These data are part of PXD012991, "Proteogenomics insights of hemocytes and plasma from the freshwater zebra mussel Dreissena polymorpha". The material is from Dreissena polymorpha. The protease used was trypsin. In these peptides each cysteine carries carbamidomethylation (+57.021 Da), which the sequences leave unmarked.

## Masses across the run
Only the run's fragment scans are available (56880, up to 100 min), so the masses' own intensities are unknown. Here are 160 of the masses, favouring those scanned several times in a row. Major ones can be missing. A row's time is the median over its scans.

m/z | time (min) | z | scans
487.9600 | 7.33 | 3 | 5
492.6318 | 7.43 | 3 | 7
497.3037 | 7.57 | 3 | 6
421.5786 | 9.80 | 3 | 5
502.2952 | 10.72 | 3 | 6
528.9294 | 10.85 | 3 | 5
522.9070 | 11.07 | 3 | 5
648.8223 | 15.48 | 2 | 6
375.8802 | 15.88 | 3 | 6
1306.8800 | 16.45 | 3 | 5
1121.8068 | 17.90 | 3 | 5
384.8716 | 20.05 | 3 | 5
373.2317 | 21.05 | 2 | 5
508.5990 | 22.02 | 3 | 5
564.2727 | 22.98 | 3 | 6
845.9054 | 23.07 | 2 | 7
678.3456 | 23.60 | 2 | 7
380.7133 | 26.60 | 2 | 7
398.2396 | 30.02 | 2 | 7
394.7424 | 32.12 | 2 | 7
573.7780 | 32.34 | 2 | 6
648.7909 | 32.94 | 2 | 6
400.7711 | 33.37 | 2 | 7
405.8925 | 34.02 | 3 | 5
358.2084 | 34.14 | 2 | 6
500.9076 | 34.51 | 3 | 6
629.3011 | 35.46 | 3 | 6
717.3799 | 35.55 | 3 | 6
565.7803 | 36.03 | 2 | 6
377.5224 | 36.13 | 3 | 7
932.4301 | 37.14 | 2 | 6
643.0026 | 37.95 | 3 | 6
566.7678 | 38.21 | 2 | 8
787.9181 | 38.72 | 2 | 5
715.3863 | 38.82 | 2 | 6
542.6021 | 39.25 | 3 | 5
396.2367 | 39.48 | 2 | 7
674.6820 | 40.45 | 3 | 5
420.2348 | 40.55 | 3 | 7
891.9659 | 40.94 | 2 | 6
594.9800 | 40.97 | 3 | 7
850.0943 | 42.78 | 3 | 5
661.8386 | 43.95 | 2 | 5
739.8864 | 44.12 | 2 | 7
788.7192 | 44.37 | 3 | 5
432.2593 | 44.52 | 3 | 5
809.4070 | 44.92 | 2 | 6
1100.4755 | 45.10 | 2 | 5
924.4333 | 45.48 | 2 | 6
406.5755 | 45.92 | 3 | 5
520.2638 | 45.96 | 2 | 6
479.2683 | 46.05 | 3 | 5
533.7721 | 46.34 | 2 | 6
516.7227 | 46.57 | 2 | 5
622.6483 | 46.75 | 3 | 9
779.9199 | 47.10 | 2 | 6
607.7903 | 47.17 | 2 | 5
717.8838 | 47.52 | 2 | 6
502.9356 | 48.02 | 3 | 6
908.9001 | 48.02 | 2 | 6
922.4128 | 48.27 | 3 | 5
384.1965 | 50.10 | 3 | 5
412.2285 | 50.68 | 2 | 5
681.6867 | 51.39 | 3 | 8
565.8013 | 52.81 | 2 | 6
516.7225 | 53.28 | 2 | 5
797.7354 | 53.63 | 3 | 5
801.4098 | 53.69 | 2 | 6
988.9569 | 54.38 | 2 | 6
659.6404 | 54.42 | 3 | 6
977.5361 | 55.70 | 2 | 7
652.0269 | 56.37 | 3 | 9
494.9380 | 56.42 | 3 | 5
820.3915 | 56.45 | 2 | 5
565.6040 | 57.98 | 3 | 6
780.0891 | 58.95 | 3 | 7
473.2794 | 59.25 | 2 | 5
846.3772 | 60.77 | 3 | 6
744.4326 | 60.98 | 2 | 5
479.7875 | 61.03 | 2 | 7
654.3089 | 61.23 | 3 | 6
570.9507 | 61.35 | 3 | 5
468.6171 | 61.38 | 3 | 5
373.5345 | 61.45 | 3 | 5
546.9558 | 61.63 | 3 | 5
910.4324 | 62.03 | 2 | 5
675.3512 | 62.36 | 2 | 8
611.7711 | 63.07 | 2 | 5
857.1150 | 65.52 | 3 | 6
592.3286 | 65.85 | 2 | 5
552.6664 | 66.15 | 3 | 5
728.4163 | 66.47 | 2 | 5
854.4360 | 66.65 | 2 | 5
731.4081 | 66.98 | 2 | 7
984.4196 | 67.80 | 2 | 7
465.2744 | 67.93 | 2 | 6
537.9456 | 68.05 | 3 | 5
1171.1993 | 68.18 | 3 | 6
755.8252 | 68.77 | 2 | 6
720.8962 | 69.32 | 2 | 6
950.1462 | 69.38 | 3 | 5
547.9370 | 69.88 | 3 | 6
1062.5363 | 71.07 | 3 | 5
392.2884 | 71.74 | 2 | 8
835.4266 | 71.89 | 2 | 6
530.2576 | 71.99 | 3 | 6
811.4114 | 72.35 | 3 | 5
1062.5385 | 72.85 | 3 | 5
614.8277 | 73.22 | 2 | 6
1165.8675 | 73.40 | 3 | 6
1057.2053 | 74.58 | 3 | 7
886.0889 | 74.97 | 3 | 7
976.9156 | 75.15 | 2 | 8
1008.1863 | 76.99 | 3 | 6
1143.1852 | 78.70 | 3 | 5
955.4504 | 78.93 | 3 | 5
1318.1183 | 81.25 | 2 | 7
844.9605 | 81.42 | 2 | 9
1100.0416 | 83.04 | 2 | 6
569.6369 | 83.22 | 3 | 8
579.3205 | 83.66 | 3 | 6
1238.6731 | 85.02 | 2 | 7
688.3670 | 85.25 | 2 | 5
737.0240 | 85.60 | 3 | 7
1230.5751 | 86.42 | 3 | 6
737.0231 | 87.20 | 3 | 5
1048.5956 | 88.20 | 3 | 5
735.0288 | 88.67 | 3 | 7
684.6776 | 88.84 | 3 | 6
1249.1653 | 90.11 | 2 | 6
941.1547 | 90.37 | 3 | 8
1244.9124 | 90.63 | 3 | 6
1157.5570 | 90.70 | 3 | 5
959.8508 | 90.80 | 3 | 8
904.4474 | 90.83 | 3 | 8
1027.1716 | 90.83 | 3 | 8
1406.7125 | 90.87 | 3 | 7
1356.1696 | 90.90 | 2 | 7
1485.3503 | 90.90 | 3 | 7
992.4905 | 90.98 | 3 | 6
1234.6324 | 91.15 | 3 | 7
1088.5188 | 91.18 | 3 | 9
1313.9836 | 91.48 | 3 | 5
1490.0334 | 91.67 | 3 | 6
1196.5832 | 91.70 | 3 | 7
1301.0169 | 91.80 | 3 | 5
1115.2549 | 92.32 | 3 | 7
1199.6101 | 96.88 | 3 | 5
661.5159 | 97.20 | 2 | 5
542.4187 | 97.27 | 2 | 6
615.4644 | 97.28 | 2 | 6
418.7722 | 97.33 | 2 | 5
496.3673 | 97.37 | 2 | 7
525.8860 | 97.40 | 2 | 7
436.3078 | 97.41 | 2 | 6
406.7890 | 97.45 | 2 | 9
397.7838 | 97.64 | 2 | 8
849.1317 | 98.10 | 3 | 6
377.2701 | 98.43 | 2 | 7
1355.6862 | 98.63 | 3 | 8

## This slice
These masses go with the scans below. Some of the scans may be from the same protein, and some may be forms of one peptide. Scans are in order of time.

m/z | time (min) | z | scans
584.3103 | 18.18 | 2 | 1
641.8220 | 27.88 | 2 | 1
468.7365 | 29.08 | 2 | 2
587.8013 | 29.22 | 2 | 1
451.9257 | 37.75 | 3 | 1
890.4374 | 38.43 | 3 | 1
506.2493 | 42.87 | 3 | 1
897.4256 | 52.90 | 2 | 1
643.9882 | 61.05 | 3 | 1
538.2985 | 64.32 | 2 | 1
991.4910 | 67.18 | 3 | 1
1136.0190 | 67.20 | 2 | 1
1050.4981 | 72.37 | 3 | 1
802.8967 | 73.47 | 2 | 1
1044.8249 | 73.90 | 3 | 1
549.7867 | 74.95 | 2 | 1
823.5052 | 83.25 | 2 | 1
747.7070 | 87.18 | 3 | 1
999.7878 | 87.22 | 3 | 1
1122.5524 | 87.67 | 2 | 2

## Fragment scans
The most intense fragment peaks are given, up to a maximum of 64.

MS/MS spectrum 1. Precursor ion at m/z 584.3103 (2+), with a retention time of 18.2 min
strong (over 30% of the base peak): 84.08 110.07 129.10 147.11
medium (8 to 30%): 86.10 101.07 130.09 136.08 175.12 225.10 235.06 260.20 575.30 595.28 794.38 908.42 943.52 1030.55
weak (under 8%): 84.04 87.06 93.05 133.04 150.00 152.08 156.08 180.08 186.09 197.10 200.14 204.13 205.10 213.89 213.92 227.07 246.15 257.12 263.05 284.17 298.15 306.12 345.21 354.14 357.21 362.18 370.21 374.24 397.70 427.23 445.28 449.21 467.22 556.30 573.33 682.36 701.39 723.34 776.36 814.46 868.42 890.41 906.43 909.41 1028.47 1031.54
Peaks accounted for: y1 +K = 147.11, y2 +I = 260.20, y3 +N = 374.24, y4 +A = 445.28, y5 +Q = 573.33, y6 +Q = 701.39, y8 +EI = 943.52, y9 +S = 1030.55, b2 +HS = 225.10, b3 +E = 354.14, b4 +I = 467.22, b5 +Q = 595.28, b5++ = 298.15, b6 +Q = 723.34, b6++ = 362.18, b7 +A = 794.38, b7++ = 397.70, b8 +N = 908.42, y1-H2O = 129.10, y1-NH3 = 130.09, y3-NH3 = 357.21, y5-NH3 = 556.30, b4-H2O = 449.21, b7-H2O = 776.36, b8-H2O = 890.41, a2 = 197.10, parent-H2O++ = 575.30, int AN = 186.09, int QQ = 257.12, int IQQ = 370.21, int QANI = 427.23, imm. E-H2O = 84.04, imm. K-NH3 = 84.08, imm. L/I = 86.10, imm. N = 87.06, imm. Q = 101.07, imm. H = 110.07
ID: HSEIQQANIK 0.99

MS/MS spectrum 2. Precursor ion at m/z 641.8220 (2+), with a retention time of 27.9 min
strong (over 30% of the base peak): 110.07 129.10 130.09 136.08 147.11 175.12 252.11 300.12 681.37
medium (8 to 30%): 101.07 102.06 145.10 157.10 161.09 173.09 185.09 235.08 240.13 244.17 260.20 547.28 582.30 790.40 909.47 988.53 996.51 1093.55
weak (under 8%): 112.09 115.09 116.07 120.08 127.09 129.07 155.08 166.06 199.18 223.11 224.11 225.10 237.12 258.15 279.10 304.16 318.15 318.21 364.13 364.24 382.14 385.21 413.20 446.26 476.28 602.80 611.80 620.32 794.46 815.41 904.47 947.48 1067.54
Peaks accounted for: y1 +K = 147.11, y2 +P = 244.17, y5 +SNH = 582.30, y6 +V = 681.37, y7 +I = 794.46, y8 +D = 909.47, y9 +S = 996.51, y10 +P = 1093.55, y10++ = 547.28, y1-H2O = 129.10, y1-NH3 = 130.09, a2 = 161.09, a3 = 258.15, int PSD = 300.12, int PSDI = 413.20, imm. H = 110.07
ID: TSPSDIVSNHPK isolated at M+1 0.90

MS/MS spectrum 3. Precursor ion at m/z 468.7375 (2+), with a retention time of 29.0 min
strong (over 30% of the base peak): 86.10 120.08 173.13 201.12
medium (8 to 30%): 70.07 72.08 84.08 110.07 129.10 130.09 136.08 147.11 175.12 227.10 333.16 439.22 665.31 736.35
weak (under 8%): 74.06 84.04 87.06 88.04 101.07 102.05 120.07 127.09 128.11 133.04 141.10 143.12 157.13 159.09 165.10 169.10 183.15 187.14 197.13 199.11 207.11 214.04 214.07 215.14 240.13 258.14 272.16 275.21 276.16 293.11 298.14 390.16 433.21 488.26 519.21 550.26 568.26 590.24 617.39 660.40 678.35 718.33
Peaks accounted for: y1 +K = 147.11, y2 +E = 276.16, y3 +Y = 439.22, y4 +E = 568.26, y5 +P = 665.31, y5++ = 333.16, y6 +A = 736.35, b2 +SL = 201.12, b3 +A = 272.16, y1-H2O = 129.10, y1-NH3 = 130.09, y2-H2O = 258.14, y4-H2O = 550.26, y6-H2O = 718.33, a2 = 173.13, int AP-CO = 141.10, int AP = 169.10, int PE-CO = 199.11, int PE = 227.10, int EY = 293.11, int APE = 298.14, int PEY = 390.16, int PEYE = 519.21, imm. P = 70.07, imm. E-H2O = 84.04, imm. K-NH3 = 84.08, imm. L/I = 86.10, imm. E = 102.05, imm. Y = 136.08
ID: SLAPEYEK 0.99

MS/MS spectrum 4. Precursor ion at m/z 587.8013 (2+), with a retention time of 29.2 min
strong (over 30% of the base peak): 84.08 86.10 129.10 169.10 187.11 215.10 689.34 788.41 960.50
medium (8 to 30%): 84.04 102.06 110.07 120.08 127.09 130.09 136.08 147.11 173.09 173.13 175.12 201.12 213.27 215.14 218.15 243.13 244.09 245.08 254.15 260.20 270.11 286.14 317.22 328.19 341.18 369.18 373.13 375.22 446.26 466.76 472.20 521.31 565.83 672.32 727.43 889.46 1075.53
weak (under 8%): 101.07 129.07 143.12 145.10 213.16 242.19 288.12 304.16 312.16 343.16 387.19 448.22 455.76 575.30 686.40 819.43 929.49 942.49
Peaks accounted for: y1 +K = 147.11, y2 +A = 218.15, y3 +V = 317.22, y4 +E = 446.26, y5 +E = 575.30, y6 +N = 689.34, y7 +V = 788.41, y8 +T = 889.46, y9 +A = 960.50, y10 +D = 1075.53, b2 +VD = 215.10, b3 +A = 286.14, b4 +T = 387.19, y1-H2O = 129.10, y1-NH3 = 130.09, y2-NH3 = 201.12, y6-NH3 = 672.32, y9-H2O = 942.49, b4-H2O = 369.18, a2 = 187.11, int AT-CO = 145.10, int AT = 173.09, int NE = 244.09, int DAT-H2O = 270.11, int DAT = 288.12, int VNE = 343.16, int NEE = 373.13, int VNEE = 472.20, imm. E-H2O = 84.04, imm. K-NH3 = 84.08, imm. E = 102.06
ID: VDATVNEEVAK 0.99

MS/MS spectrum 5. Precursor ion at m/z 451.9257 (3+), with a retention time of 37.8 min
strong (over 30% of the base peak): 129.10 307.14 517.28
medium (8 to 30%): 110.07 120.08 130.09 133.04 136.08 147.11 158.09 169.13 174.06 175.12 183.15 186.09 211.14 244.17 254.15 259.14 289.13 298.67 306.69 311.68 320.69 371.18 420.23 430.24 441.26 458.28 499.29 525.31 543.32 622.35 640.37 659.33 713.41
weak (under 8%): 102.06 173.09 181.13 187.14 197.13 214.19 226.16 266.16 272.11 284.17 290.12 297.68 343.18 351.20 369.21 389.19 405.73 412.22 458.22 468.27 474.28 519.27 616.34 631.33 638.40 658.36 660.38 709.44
Peaks accounted for: y1 +K = 147.11, y2 +C = 307.14, y3 +L = 420.23, y4 +P = 517.28, y4++ = 259.14, y6 +PV = 713.41, y7++ +P = 405.73, b5 = 543.32, b6 +P = 640.37, b6++ = 320.69, b7++ +P = 369.21, y1-H2O = 129.10, y1-NH3 = 130.09, y2-H2O = 289.13, y2-NH3 = 290.12, b5-H2O = 525.31, b6-H2O = 622.35, b6-H2O++ = 311.68, a2 = 214.19, int PV-CO = 169.13, int AT = 173.09, int PL-CO = 183.15, int PV = 197.13, int PL = 211.14, int PLC = 371.18, imm. E = 102.06, imm. C(cam) = 133.04
ID: LKEATPPVPLCK isolated at M+1 0.99

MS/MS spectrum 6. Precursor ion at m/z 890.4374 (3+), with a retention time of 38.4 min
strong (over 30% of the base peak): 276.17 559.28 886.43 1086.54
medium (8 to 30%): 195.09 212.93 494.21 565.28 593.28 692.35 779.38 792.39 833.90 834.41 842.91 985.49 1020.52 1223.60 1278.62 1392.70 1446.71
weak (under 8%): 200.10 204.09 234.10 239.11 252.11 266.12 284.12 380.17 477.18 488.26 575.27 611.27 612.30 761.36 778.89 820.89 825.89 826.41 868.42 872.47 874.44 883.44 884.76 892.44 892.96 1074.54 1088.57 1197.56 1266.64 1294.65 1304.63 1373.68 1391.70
Peaks accounted for: y2 +TR = 276.17, y5 +PAD = 559.28, y8 +PTE = 886.43, y9 +V = 985.49, y10 +T = 1086.54, y11 +H = 1223.60, y11++ = 612.30, y12 +A = 1294.65, y13 +P = 1391.70, y21++ = 1088.57, y26++ = 1266.64, b2 +HG = 195.09, b3 +G = 252.11, b5 +GA = 380.17, b6 +N = 494.21, b7 +V = 593.28, b8 +V = 692.35, b9 +S = 779.38, b11 +LQ = 1020.52, b14 +SGN = 1278.62, b16 +PA = 1446.71, b17++ +H = 792.39, b18++ +T = 842.91, b19++ +V = 892.44, b25++ = 1197.56, y8-H2O = 868.42, y13-H2O = 1373.68, b3-H2O = 234.10, b6-NH3 = 477.18, b7-H2O = 575.27, b9-H2O = 761.36, b10-H2O = 874.44, b18-H2O++ = 833.90, b18-NH3++ = 834.41, b19-H2O++ = 883.44, a7 = 565.28, parent-NH3+++ = 884.76, int HT = 239.11, int PTEPAD = 611.27, y13 isotope = 1392.70
ID: HGGGANVVSLQSGNPAHTVPTEPADTR 0.99

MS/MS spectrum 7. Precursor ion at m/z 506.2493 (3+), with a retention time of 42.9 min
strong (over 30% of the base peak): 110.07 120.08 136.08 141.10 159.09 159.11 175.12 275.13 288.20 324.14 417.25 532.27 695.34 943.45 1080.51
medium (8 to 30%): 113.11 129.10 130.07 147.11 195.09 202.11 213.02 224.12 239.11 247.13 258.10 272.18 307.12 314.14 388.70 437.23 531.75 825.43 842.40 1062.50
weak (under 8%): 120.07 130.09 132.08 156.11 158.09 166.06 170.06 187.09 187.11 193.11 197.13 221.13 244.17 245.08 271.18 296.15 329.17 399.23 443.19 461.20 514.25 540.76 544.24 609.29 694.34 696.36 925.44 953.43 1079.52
Peaks accounted for: y1 +R = 175.12, y2 +L = 288.20, y3 +E = 417.25, y4 +D = 532.27, y5 +Y = 695.34, y1-NH3 = 158.09, y2-NH3 = 271.18, y3-H2O = 399.23, y9-NH3++ = 540.76, imm. Y = 136.08
ID: KSM(+15.99)GSTLTYDELR 0.90

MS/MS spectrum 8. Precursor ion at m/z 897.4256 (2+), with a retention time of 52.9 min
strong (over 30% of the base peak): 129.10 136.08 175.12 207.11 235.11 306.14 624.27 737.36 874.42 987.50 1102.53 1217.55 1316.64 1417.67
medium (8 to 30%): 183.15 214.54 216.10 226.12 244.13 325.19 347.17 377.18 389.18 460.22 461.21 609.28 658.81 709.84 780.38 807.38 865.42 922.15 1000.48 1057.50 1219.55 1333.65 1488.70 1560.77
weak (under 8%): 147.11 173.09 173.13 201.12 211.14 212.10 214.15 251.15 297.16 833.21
Peaks accounted for: y1 +R = 175.12, y3 +GD = 347.17, y4 +N = 461.21, y5 +Y = 624.27, y6 +L = 737.36, y7 +H = 874.42, y8 +L = 987.50, y9 +D = 1102.53, y10 +D = 1217.55, y10++ = 609.28, y11 +V = 1316.64, y11++ = 658.81, y12 +T = 1417.67, y13 +A = 1488.70, y14++ +A = 780.38, b2 +YA = 235.11, b3 +A = 306.14, b4 +A = 377.18, b10 = 1057.50, b12 +LY = 1333.65, y15-NH3++ = 807.38, b5-H2O = 460.22, a2 = 207.11, int AT = 173.09, int TV-CO = 173.13, int TV = 201.12, int AAT-H2O = 226.12, int AAT = 244.13, int LH = 251.15, imm. Y = 136.08
ID: YAAATVDDLHLYNGDR 0.99

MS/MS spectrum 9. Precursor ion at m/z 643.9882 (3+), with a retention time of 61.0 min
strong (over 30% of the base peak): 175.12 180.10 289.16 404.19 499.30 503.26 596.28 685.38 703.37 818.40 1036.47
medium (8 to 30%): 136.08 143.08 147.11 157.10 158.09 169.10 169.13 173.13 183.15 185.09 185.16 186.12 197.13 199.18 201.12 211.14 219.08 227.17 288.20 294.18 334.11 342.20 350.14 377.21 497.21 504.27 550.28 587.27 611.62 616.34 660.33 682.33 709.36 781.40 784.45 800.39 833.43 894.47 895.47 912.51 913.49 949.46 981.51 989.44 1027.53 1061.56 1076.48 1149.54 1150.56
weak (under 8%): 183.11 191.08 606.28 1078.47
Peaks accounted for: y1 +R = 175.12, y3 +GG = 289.16, y4 +D = 404.19, y5 +V = 503.26, y6 +I = 616.34, y7 +S = 703.37, y8 +D = 818.40, y10 +SM = 1036.47, y11 +I = 1149.54, b2 +GK = 186.12, b6 = 682.33, b7 +V = 781.40, b8 +I = 894.47, b9 +S = 981.51, y1-NH3 = 158.09, y8-H2O = 800.39, b2-NH3 = 169.10, int IS-CO = 173.13, int IS-H2O = 183.11, int SM-CO = 191.08, int IS = 201.12, int SM = 219.08, int SMD = 334.11, int PDH = 350.14, int PDHF = 497.21, int PDHFV = 596.28, int PDHFVI = 709.36, b8 isotope = 895.47
ID: GKPDHFVISMDSIVDGGR 0.99
Likely also present: LM(+15.99)DQVWPNLR, 2+, precursor 644.33. Ions: y2 = 288.20, y4 = 499.30, y5 = 685.38, y7 = 912.51, y8 = 1027.53

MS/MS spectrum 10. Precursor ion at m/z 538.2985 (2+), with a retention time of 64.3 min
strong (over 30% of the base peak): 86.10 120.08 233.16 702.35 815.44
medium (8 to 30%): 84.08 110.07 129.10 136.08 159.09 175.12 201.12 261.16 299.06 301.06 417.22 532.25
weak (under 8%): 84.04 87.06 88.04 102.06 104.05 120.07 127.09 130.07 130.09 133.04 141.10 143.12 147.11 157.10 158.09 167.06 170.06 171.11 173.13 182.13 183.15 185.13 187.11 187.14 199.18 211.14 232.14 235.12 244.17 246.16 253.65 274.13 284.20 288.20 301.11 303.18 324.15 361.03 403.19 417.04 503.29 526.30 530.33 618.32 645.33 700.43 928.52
Peaks accounted for: y1 +R = 175.12, y2 +G = 232.14, y3 +A = 303.18, y4 +N = 417.22, y5 +D = 532.25, y6 +I = 645.33, y7 +G = 702.35, y8 +L = 815.44, y9 +L = 928.52, b2 +FL = 261.16, y1-NH3 = 158.09, a2 = 233.16, int LG-CO = 143.12, int LG = 171.11, int LLG = 284.20, int DNA = 301.11, imm. L/I = 86.10, imm. N = 87.06, imm. D = 88.04, imm. F = 120.08
ID: FLLGIDNAGR 0.99

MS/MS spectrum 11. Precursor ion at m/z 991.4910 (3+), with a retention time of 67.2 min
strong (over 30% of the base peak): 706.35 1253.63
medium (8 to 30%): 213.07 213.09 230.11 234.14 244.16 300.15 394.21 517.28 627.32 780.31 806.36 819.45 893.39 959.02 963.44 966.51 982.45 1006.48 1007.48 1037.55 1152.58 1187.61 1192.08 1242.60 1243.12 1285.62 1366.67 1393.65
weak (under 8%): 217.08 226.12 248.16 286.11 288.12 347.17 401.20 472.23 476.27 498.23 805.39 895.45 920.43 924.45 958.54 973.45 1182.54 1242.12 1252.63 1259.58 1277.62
Peaks accounted for: y2 +SK = 234.14, y4 +EL = 476.27, y6 +TE = 706.35, y7 +I = 819.45, y8 +F = 966.51, y9 +A = 1037.55, y10 +D = 1152.58, y12 +DV = 1366.67, y14++ +DK = 805.39, y22++ = 1242.12, y23++ +S = 1285.62, y25++ +DT = 1393.65, b3 +LAD = 300.15, b4 +T = 401.20, b10-NH3 = 973.45, int ADT = 288.12
ID: LADTSTSNTVQDKDKDVDAFITEELSK isolated at M+2 0.98

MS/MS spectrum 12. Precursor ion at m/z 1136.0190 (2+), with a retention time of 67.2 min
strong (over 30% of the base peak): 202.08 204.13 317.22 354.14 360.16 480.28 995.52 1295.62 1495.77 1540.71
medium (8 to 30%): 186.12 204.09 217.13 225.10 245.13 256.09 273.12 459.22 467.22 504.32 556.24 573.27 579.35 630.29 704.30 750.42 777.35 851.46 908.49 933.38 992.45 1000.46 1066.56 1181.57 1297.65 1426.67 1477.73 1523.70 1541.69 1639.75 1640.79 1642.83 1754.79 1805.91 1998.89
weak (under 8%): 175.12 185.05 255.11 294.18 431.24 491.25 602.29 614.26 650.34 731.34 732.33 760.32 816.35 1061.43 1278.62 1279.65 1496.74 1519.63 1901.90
Peaks accounted for: y2 +GK = 204.13, y3 +I = 317.22, y4 +Y = 480.28, y5 +V = 579.35, y7 +GN = 750.42, y8 +T = 851.46, y9 +G = 908.49, y10 +S = 995.52, y11 +A = 1066.56, y12 +D = 1181.57, y13 +N = 1295.62, y14 +M = 1426.67, y15 +N = 1540.71, y16 +V = 1639.75, y17 +D = 1754.79, y18 +F = 1901.90, y19 +P = 1998.89, b2 +NS = 202.08, b3 +A = 273.12, b7 = 731.34, y2-H2O = 186.12, y13-NH3 = 1278.62, y15-NH3 = 1523.70, b2-NH3 = 185.05, b3-H2O = 255.11, b3-NH3 = 256.09, b6-H2O = 614.26, a3 = 245.13, int PFD = 360.16, int PFDV = 459.22, int PFDVN = 573.27, int PFDVNM = 704.30
ID: NSAPFDVNMNDASGTGNVYIGK 0.99

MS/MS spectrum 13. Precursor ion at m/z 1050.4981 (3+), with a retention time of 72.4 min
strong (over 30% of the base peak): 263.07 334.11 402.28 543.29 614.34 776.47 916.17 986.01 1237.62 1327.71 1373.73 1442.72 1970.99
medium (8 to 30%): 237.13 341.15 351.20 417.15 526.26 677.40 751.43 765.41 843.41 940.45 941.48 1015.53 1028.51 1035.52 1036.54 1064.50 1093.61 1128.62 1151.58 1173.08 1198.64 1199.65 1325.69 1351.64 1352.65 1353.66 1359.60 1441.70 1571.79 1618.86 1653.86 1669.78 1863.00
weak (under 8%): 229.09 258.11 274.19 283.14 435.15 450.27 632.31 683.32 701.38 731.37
Peaks accounted for: y5 = 543.29, y8 +YYA = 940.45, y11 +PSI = 1237.62, y13 +GF = 1441.70, b2 +M(+15.99)D = 263.07, b3 +A = 334.11, b4 +T = 435.15, y5-NH3 = 526.26, b4-H2O = 417.15, int PAN = 283.14, int PDQ = 341.15, int PDQYKV = 731.37
ID: M(+15.99)DATANDIPDQYKVEGFPSIYYAPANNK isolated at M+1 0.85

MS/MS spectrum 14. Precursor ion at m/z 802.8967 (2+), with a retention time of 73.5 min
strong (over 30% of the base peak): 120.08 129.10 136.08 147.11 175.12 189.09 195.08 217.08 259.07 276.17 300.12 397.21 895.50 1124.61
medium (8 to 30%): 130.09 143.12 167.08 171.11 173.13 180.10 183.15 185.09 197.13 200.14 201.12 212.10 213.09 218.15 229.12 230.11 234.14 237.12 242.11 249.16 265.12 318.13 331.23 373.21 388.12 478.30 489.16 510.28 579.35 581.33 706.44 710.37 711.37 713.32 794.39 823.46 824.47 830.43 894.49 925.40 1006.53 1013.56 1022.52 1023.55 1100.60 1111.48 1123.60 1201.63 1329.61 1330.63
Peaks accounted for: y1 +K = 147.11, y2 +S = 234.14, y3 +Y = 397.21, y5 +AL = 581.33, y6 +E = 710.37, y7 +L = 823.46, y8 +A = 894.49, y10 +TQ = 1123.60, b2 +SE = 217.08, b3 +T = 318.13, y1-H2O = 129.10, y1-NH3 = 130.09, b3-H2O = 300.12, a2 = 189.09, imm. Y = 136.08, y7 isotope = 824.47, y8 isotope = 895.50, y10 isotope = 1124.61
ID: SETYTQALEALYSK isolated at M+1 0.99

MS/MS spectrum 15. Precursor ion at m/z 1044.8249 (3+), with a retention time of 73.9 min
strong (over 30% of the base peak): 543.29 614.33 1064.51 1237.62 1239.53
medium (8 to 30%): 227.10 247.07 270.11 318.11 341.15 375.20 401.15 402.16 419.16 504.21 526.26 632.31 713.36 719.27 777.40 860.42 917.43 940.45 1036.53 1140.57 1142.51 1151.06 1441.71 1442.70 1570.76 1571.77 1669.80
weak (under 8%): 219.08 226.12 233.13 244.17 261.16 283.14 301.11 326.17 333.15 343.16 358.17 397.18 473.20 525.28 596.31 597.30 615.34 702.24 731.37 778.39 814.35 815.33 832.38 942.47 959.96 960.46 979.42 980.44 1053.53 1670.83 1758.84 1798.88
Peaks accounted for: y2 +NK = 261.16, y3 +N = 375.20, y5 +PA = 543.29, y6 +A = 614.33, y7 +Y = 777.40, y8 +Y = 940.45, y9 +I = 1053.53, y10 +S = 1140.57, y11 +P = 1237.62, y13 +GF = 1441.71, y14 +E = 1570.76, y15 +V = 1669.80, y20++ = 1151.06, b2 +MD = 247.07, b3 +A = 318.11, b4 +T = 419.16, b7 +AND = 719.27, y3-NH3 = 358.17, y5-NH3 = 526.26, y6-NH3 = 597.30, y9-NH3 = 1036.53, b4-H2O = 401.15, b7-NH3 = 702.24, b8-H2O = 814.35, b8-NH3 = 815.33, a2 = 219.08, int PAN = 283.14, int AND = 301.11, int DIP = 326.17, int PDQ = 341.15, int NDI = 343.16, int PANN = 397.18, int TAND = 402.16, int PDQY = 504.21, int PDQYK = 632.31, int PDQYKV = 731.37, y14 isotope = 1571.77
ID: MDATANDIPDQYKVEGFPSIYYAPANNK 0.99

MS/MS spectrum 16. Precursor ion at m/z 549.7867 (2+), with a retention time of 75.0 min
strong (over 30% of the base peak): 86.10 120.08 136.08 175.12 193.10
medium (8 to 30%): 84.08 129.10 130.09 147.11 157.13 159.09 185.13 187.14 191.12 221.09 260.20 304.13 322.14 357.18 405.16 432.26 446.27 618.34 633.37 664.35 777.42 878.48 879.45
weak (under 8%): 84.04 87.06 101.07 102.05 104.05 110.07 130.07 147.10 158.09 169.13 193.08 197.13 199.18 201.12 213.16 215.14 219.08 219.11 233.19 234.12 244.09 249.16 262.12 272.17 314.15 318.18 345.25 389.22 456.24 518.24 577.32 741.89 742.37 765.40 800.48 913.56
Peaks accounted for: y1 +K = 147.11, y2 +L = 260.20, y3 +W = 446.27, y4 +M = 577.32, y5 +S = 664.35, y6 +L = 777.42, y6++ = 389.22, y7 +T = 878.48, b2 +GY = 221.09, b3 +T = 322.14, y1-H2O = 129.10, y1-NH3 = 130.09, b3-H2O = 304.13, a2 = 193.10, int TL-CO = 187.14, int TL-H2O = 197.13, int LS = 201.12, int TL = 215.14, int SM = 219.08, int SMW = 405.16, int LSMW = 518.24, imm. K-NH3 = 84.08, imm. L/I = 86.10, imm. M = 104.05, imm. Y = 136.08, imm. W = 159.09
ID: GYTLSMWLK 0.99

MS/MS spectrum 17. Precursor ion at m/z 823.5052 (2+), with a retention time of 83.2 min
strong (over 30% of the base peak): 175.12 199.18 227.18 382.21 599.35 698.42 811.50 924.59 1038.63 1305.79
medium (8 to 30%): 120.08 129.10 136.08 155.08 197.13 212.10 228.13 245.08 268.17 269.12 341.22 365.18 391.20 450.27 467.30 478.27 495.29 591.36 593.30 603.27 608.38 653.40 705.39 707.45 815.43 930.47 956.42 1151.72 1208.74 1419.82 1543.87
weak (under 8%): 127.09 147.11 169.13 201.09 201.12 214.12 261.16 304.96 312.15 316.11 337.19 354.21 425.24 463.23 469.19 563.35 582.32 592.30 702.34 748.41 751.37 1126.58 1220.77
Peaks accounted for: y1 +R = 175.12, y5 = 599.35, y6 +V = 698.42, y7 +L = 811.50, y8 +I = 924.59, y9 +N = 1038.63, y10 +L = 1151.72, y11 +G = 1208.74, y12 +P = 1305.79, y12++ = 653.40, b2 +IL = 227.18, b3 +N = 341.22, b5 +PG = 495.29, b6 +L = 608.38, y5-NH3 = 582.32, b5-NH3 = 478.27, b7-NH3 = 705.39, a2 = 199.18, a5 = 467.30, int PG-CO = 127.09, int PG = 155.08, int VP-CO = 169.13, int VP = 197.13, int NP = 212.10, int LN = 228.13, int PGL = 268.17, int NPG = 269.12, int LNPG = 382.21, int PVID = 425.24
ID: ILNPGLNILVPVIDR 0.99

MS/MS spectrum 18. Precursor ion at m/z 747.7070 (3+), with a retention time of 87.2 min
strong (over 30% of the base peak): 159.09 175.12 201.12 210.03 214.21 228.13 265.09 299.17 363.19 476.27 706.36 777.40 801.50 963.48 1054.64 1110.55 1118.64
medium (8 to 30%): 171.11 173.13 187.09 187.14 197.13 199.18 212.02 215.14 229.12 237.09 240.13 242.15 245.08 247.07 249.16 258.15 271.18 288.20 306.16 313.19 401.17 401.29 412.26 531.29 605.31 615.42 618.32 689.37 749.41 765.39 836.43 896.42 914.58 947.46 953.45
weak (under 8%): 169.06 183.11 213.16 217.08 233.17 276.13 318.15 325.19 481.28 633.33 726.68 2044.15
Peaks accounted for: y3 +SEK = 363.19, y4 +L = 476.27, y5 +E = 605.31, y6 +T = 706.36, y7 +A = 777.40, y8 +W = 963.48, y9 +F = 1110.55, b2 +AV = 171.11, b3 +G = 228.13, b4 +A = 299.17, b5 +I = 412.26, y2-H2O = 258.15, a4 = 271.18, int GAI = 242.15, imm. W = 159.09
ID: AVGAITVDEFQFWATELSEK 0.99

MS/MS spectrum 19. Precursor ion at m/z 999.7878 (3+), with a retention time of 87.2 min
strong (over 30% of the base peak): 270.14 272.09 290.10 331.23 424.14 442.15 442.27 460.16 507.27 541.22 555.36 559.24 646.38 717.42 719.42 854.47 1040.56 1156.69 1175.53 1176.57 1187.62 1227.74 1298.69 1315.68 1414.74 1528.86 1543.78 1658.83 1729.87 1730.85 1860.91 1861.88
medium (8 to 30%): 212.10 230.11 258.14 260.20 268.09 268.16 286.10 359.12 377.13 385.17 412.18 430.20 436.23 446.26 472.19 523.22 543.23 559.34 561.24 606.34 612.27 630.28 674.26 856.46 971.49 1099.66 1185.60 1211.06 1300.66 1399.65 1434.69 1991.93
Peaks accounted for: y2 +LK = 260.20, y3 +A = 331.23, y4 +D = 446.26, y5 +L = 559.34, y6 +S = 646.38, y7 +A = 717.42, y8 +H = 854.47, y9 +W = 1040.56, y10 +F = 1187.62, y11 +Q = 1315.68, y12 +V = 1414.74, y13 +E = 1543.78, y14 +D = 1658.83, y15 +A = 1729.87, y16 +M = 1860.91, y17 +M = 1991.93, y21++ = 1175.53, y22++ +A = 1211.06, b3 +SSD = 290.10, b4 +S = 377.13, b3-H2O = 272.09, b4-H2O = 359.12, b5-H2O = 460.16, b6-H2O = 559.24, b7-H2O = 630.28, int AGT-H2O = 212.10, int AGT = 230.11
ID: SSDSTVAGTAEMMADEVQFWHASLDALK 0.99

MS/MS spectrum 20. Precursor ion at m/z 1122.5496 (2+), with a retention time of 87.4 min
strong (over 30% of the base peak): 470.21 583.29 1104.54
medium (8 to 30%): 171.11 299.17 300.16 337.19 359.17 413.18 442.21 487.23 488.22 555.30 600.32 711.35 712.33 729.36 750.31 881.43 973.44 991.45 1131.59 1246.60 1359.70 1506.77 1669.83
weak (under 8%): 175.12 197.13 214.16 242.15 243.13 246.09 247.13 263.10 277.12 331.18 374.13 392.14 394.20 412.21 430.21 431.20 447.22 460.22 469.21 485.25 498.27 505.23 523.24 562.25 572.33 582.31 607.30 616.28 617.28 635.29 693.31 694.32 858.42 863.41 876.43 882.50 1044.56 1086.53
Peaks accounted for: y1 +R = 175.12, y3 +FY = 485.25, y8 = 1044.56, y9 +S = 1131.59, y10 +D = 1246.60, y11 +L = 1359.70, y12 +F = 1506.77, y13 +Y = 1669.83, b2-H2O = 197.13
ID: LTNNMYFLDSYPLSVFYR isolated at M+1 0.85

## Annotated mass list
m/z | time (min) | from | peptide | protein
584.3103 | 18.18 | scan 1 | HSEIQQANIK | Beta'-coat protein (A0A9D4IRD0)
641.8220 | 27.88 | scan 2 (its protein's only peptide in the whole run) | TSPSDIVSNHPK isolated at M+1 | Uncharacterized protein (A0A9D4J4F7) (rests on one peptide)
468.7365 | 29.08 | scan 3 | SLAPEYEK | Protein disulfide-isomerase (A0A9D4J4R7)
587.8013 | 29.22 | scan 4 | VDATVNEEVAK | Protein disulfide-isomerase (A0A9D4J4R7)
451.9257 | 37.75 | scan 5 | LKEATPPVPLCK isolated at M+1 | Protein disulfide-isomerase (A0A9D4J4R7)
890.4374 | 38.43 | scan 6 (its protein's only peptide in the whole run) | HGGGANVVSLQSGNPAHTVPTEPADTR | Uncharacterized protein (A0A9D4K4T5) (rests on one peptide)
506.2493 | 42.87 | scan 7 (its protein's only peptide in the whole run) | KSM(+15.99)GSTLTYDELR | Methyltransferase FkbM domain-containing protein (A0A9D3Y0H3) (rests on one peptide)
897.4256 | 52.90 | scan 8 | YAAATVDDLHLYNGDR | Uncharacterized protein (A0A9D4DQ24)
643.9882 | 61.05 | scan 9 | GKPDHFVISMDSIVDGGR | Uncharacterized protein (A0A9D4DQ24)
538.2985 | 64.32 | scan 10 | FLLGIDNAGR | Uncharacterized protein (A0A9D4DQ24)
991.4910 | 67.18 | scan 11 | LADTSTSNTVQDKDKDVDAFITEELSK isolated at M+2 | Band 7 domain-containing protein (A0A9D4KNN3)
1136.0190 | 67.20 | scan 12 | NSAPFDVNMNDASGTGNVYIGK | Uncharacterized protein (A0A9D4DQ24)
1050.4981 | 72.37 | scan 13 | M(+15.99)DATANDIPDQYKVEGFPSIYYAPANNK isolated at M+1 | Protein disulfide-isomerase (A0A9D4J4R7)
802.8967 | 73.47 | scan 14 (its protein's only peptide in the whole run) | SETYTQALEALYSK isolated at M+1 | Uncharacterized protein (A0A9D4J4F7) (rests on one peptide)
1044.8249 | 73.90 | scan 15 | MDATANDIPDQYKVEGFPSIYYAPANNK | Protein disulfide-isomerase (A0A9D4J4R7)
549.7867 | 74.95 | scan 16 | GYTLSMWLK | Uncharacterized protein (A0A9D4DQ24)
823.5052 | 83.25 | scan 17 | ILNPGLNILVPVIDR | Band 7 domain-containing protein (A0A9D4KNN3)
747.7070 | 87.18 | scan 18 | AVGAITVDEFQFWATELSEK | Uncharacterized protein (A0A9D4DQ24)
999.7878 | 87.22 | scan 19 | SSDSTVAGTAEMMADEVQFWHASLDALK | Uncharacterized protein (A0A9D4DQ24)
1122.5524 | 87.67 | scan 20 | LTNNMYFLDSYPLSVFYR isolated at M+1 | Uncharacterized protein (A0A9D4DQ24)

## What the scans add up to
- Scans 2 and 14: 2 peptides of Uncharacterized protein (DPMN_149128, A0A9D4J4F7). These scans cover residues 185-198 and 381-392 of its 684 residues.
- Scans 3, 4, 5, 13 and 15: 4 peptides of Protein disulfide-isomerase (DPMN_149511, A0A9D4J4R7). These scans cover residues 99-106, 111-133 and 587-614 of its 649 residues.
- Scans 8, 9, 10, 12, 16, 18, 19 and 20: 8 peptides of Uncharacterized protein (DPMN_186670, A0A9D4DQ24). These scans cover residues 80-88, 218-237, 425-440, 625-634, 666-683, 1030-1079 and 1166-1183 of its 1428 residues.
- Scans 11 and 17: 2 peptides of Band 7 domain-containing protein (DPMN_116482, A0A9D4KNN3). These scans cover residues 54-68 and 315-341 of its 373 residues.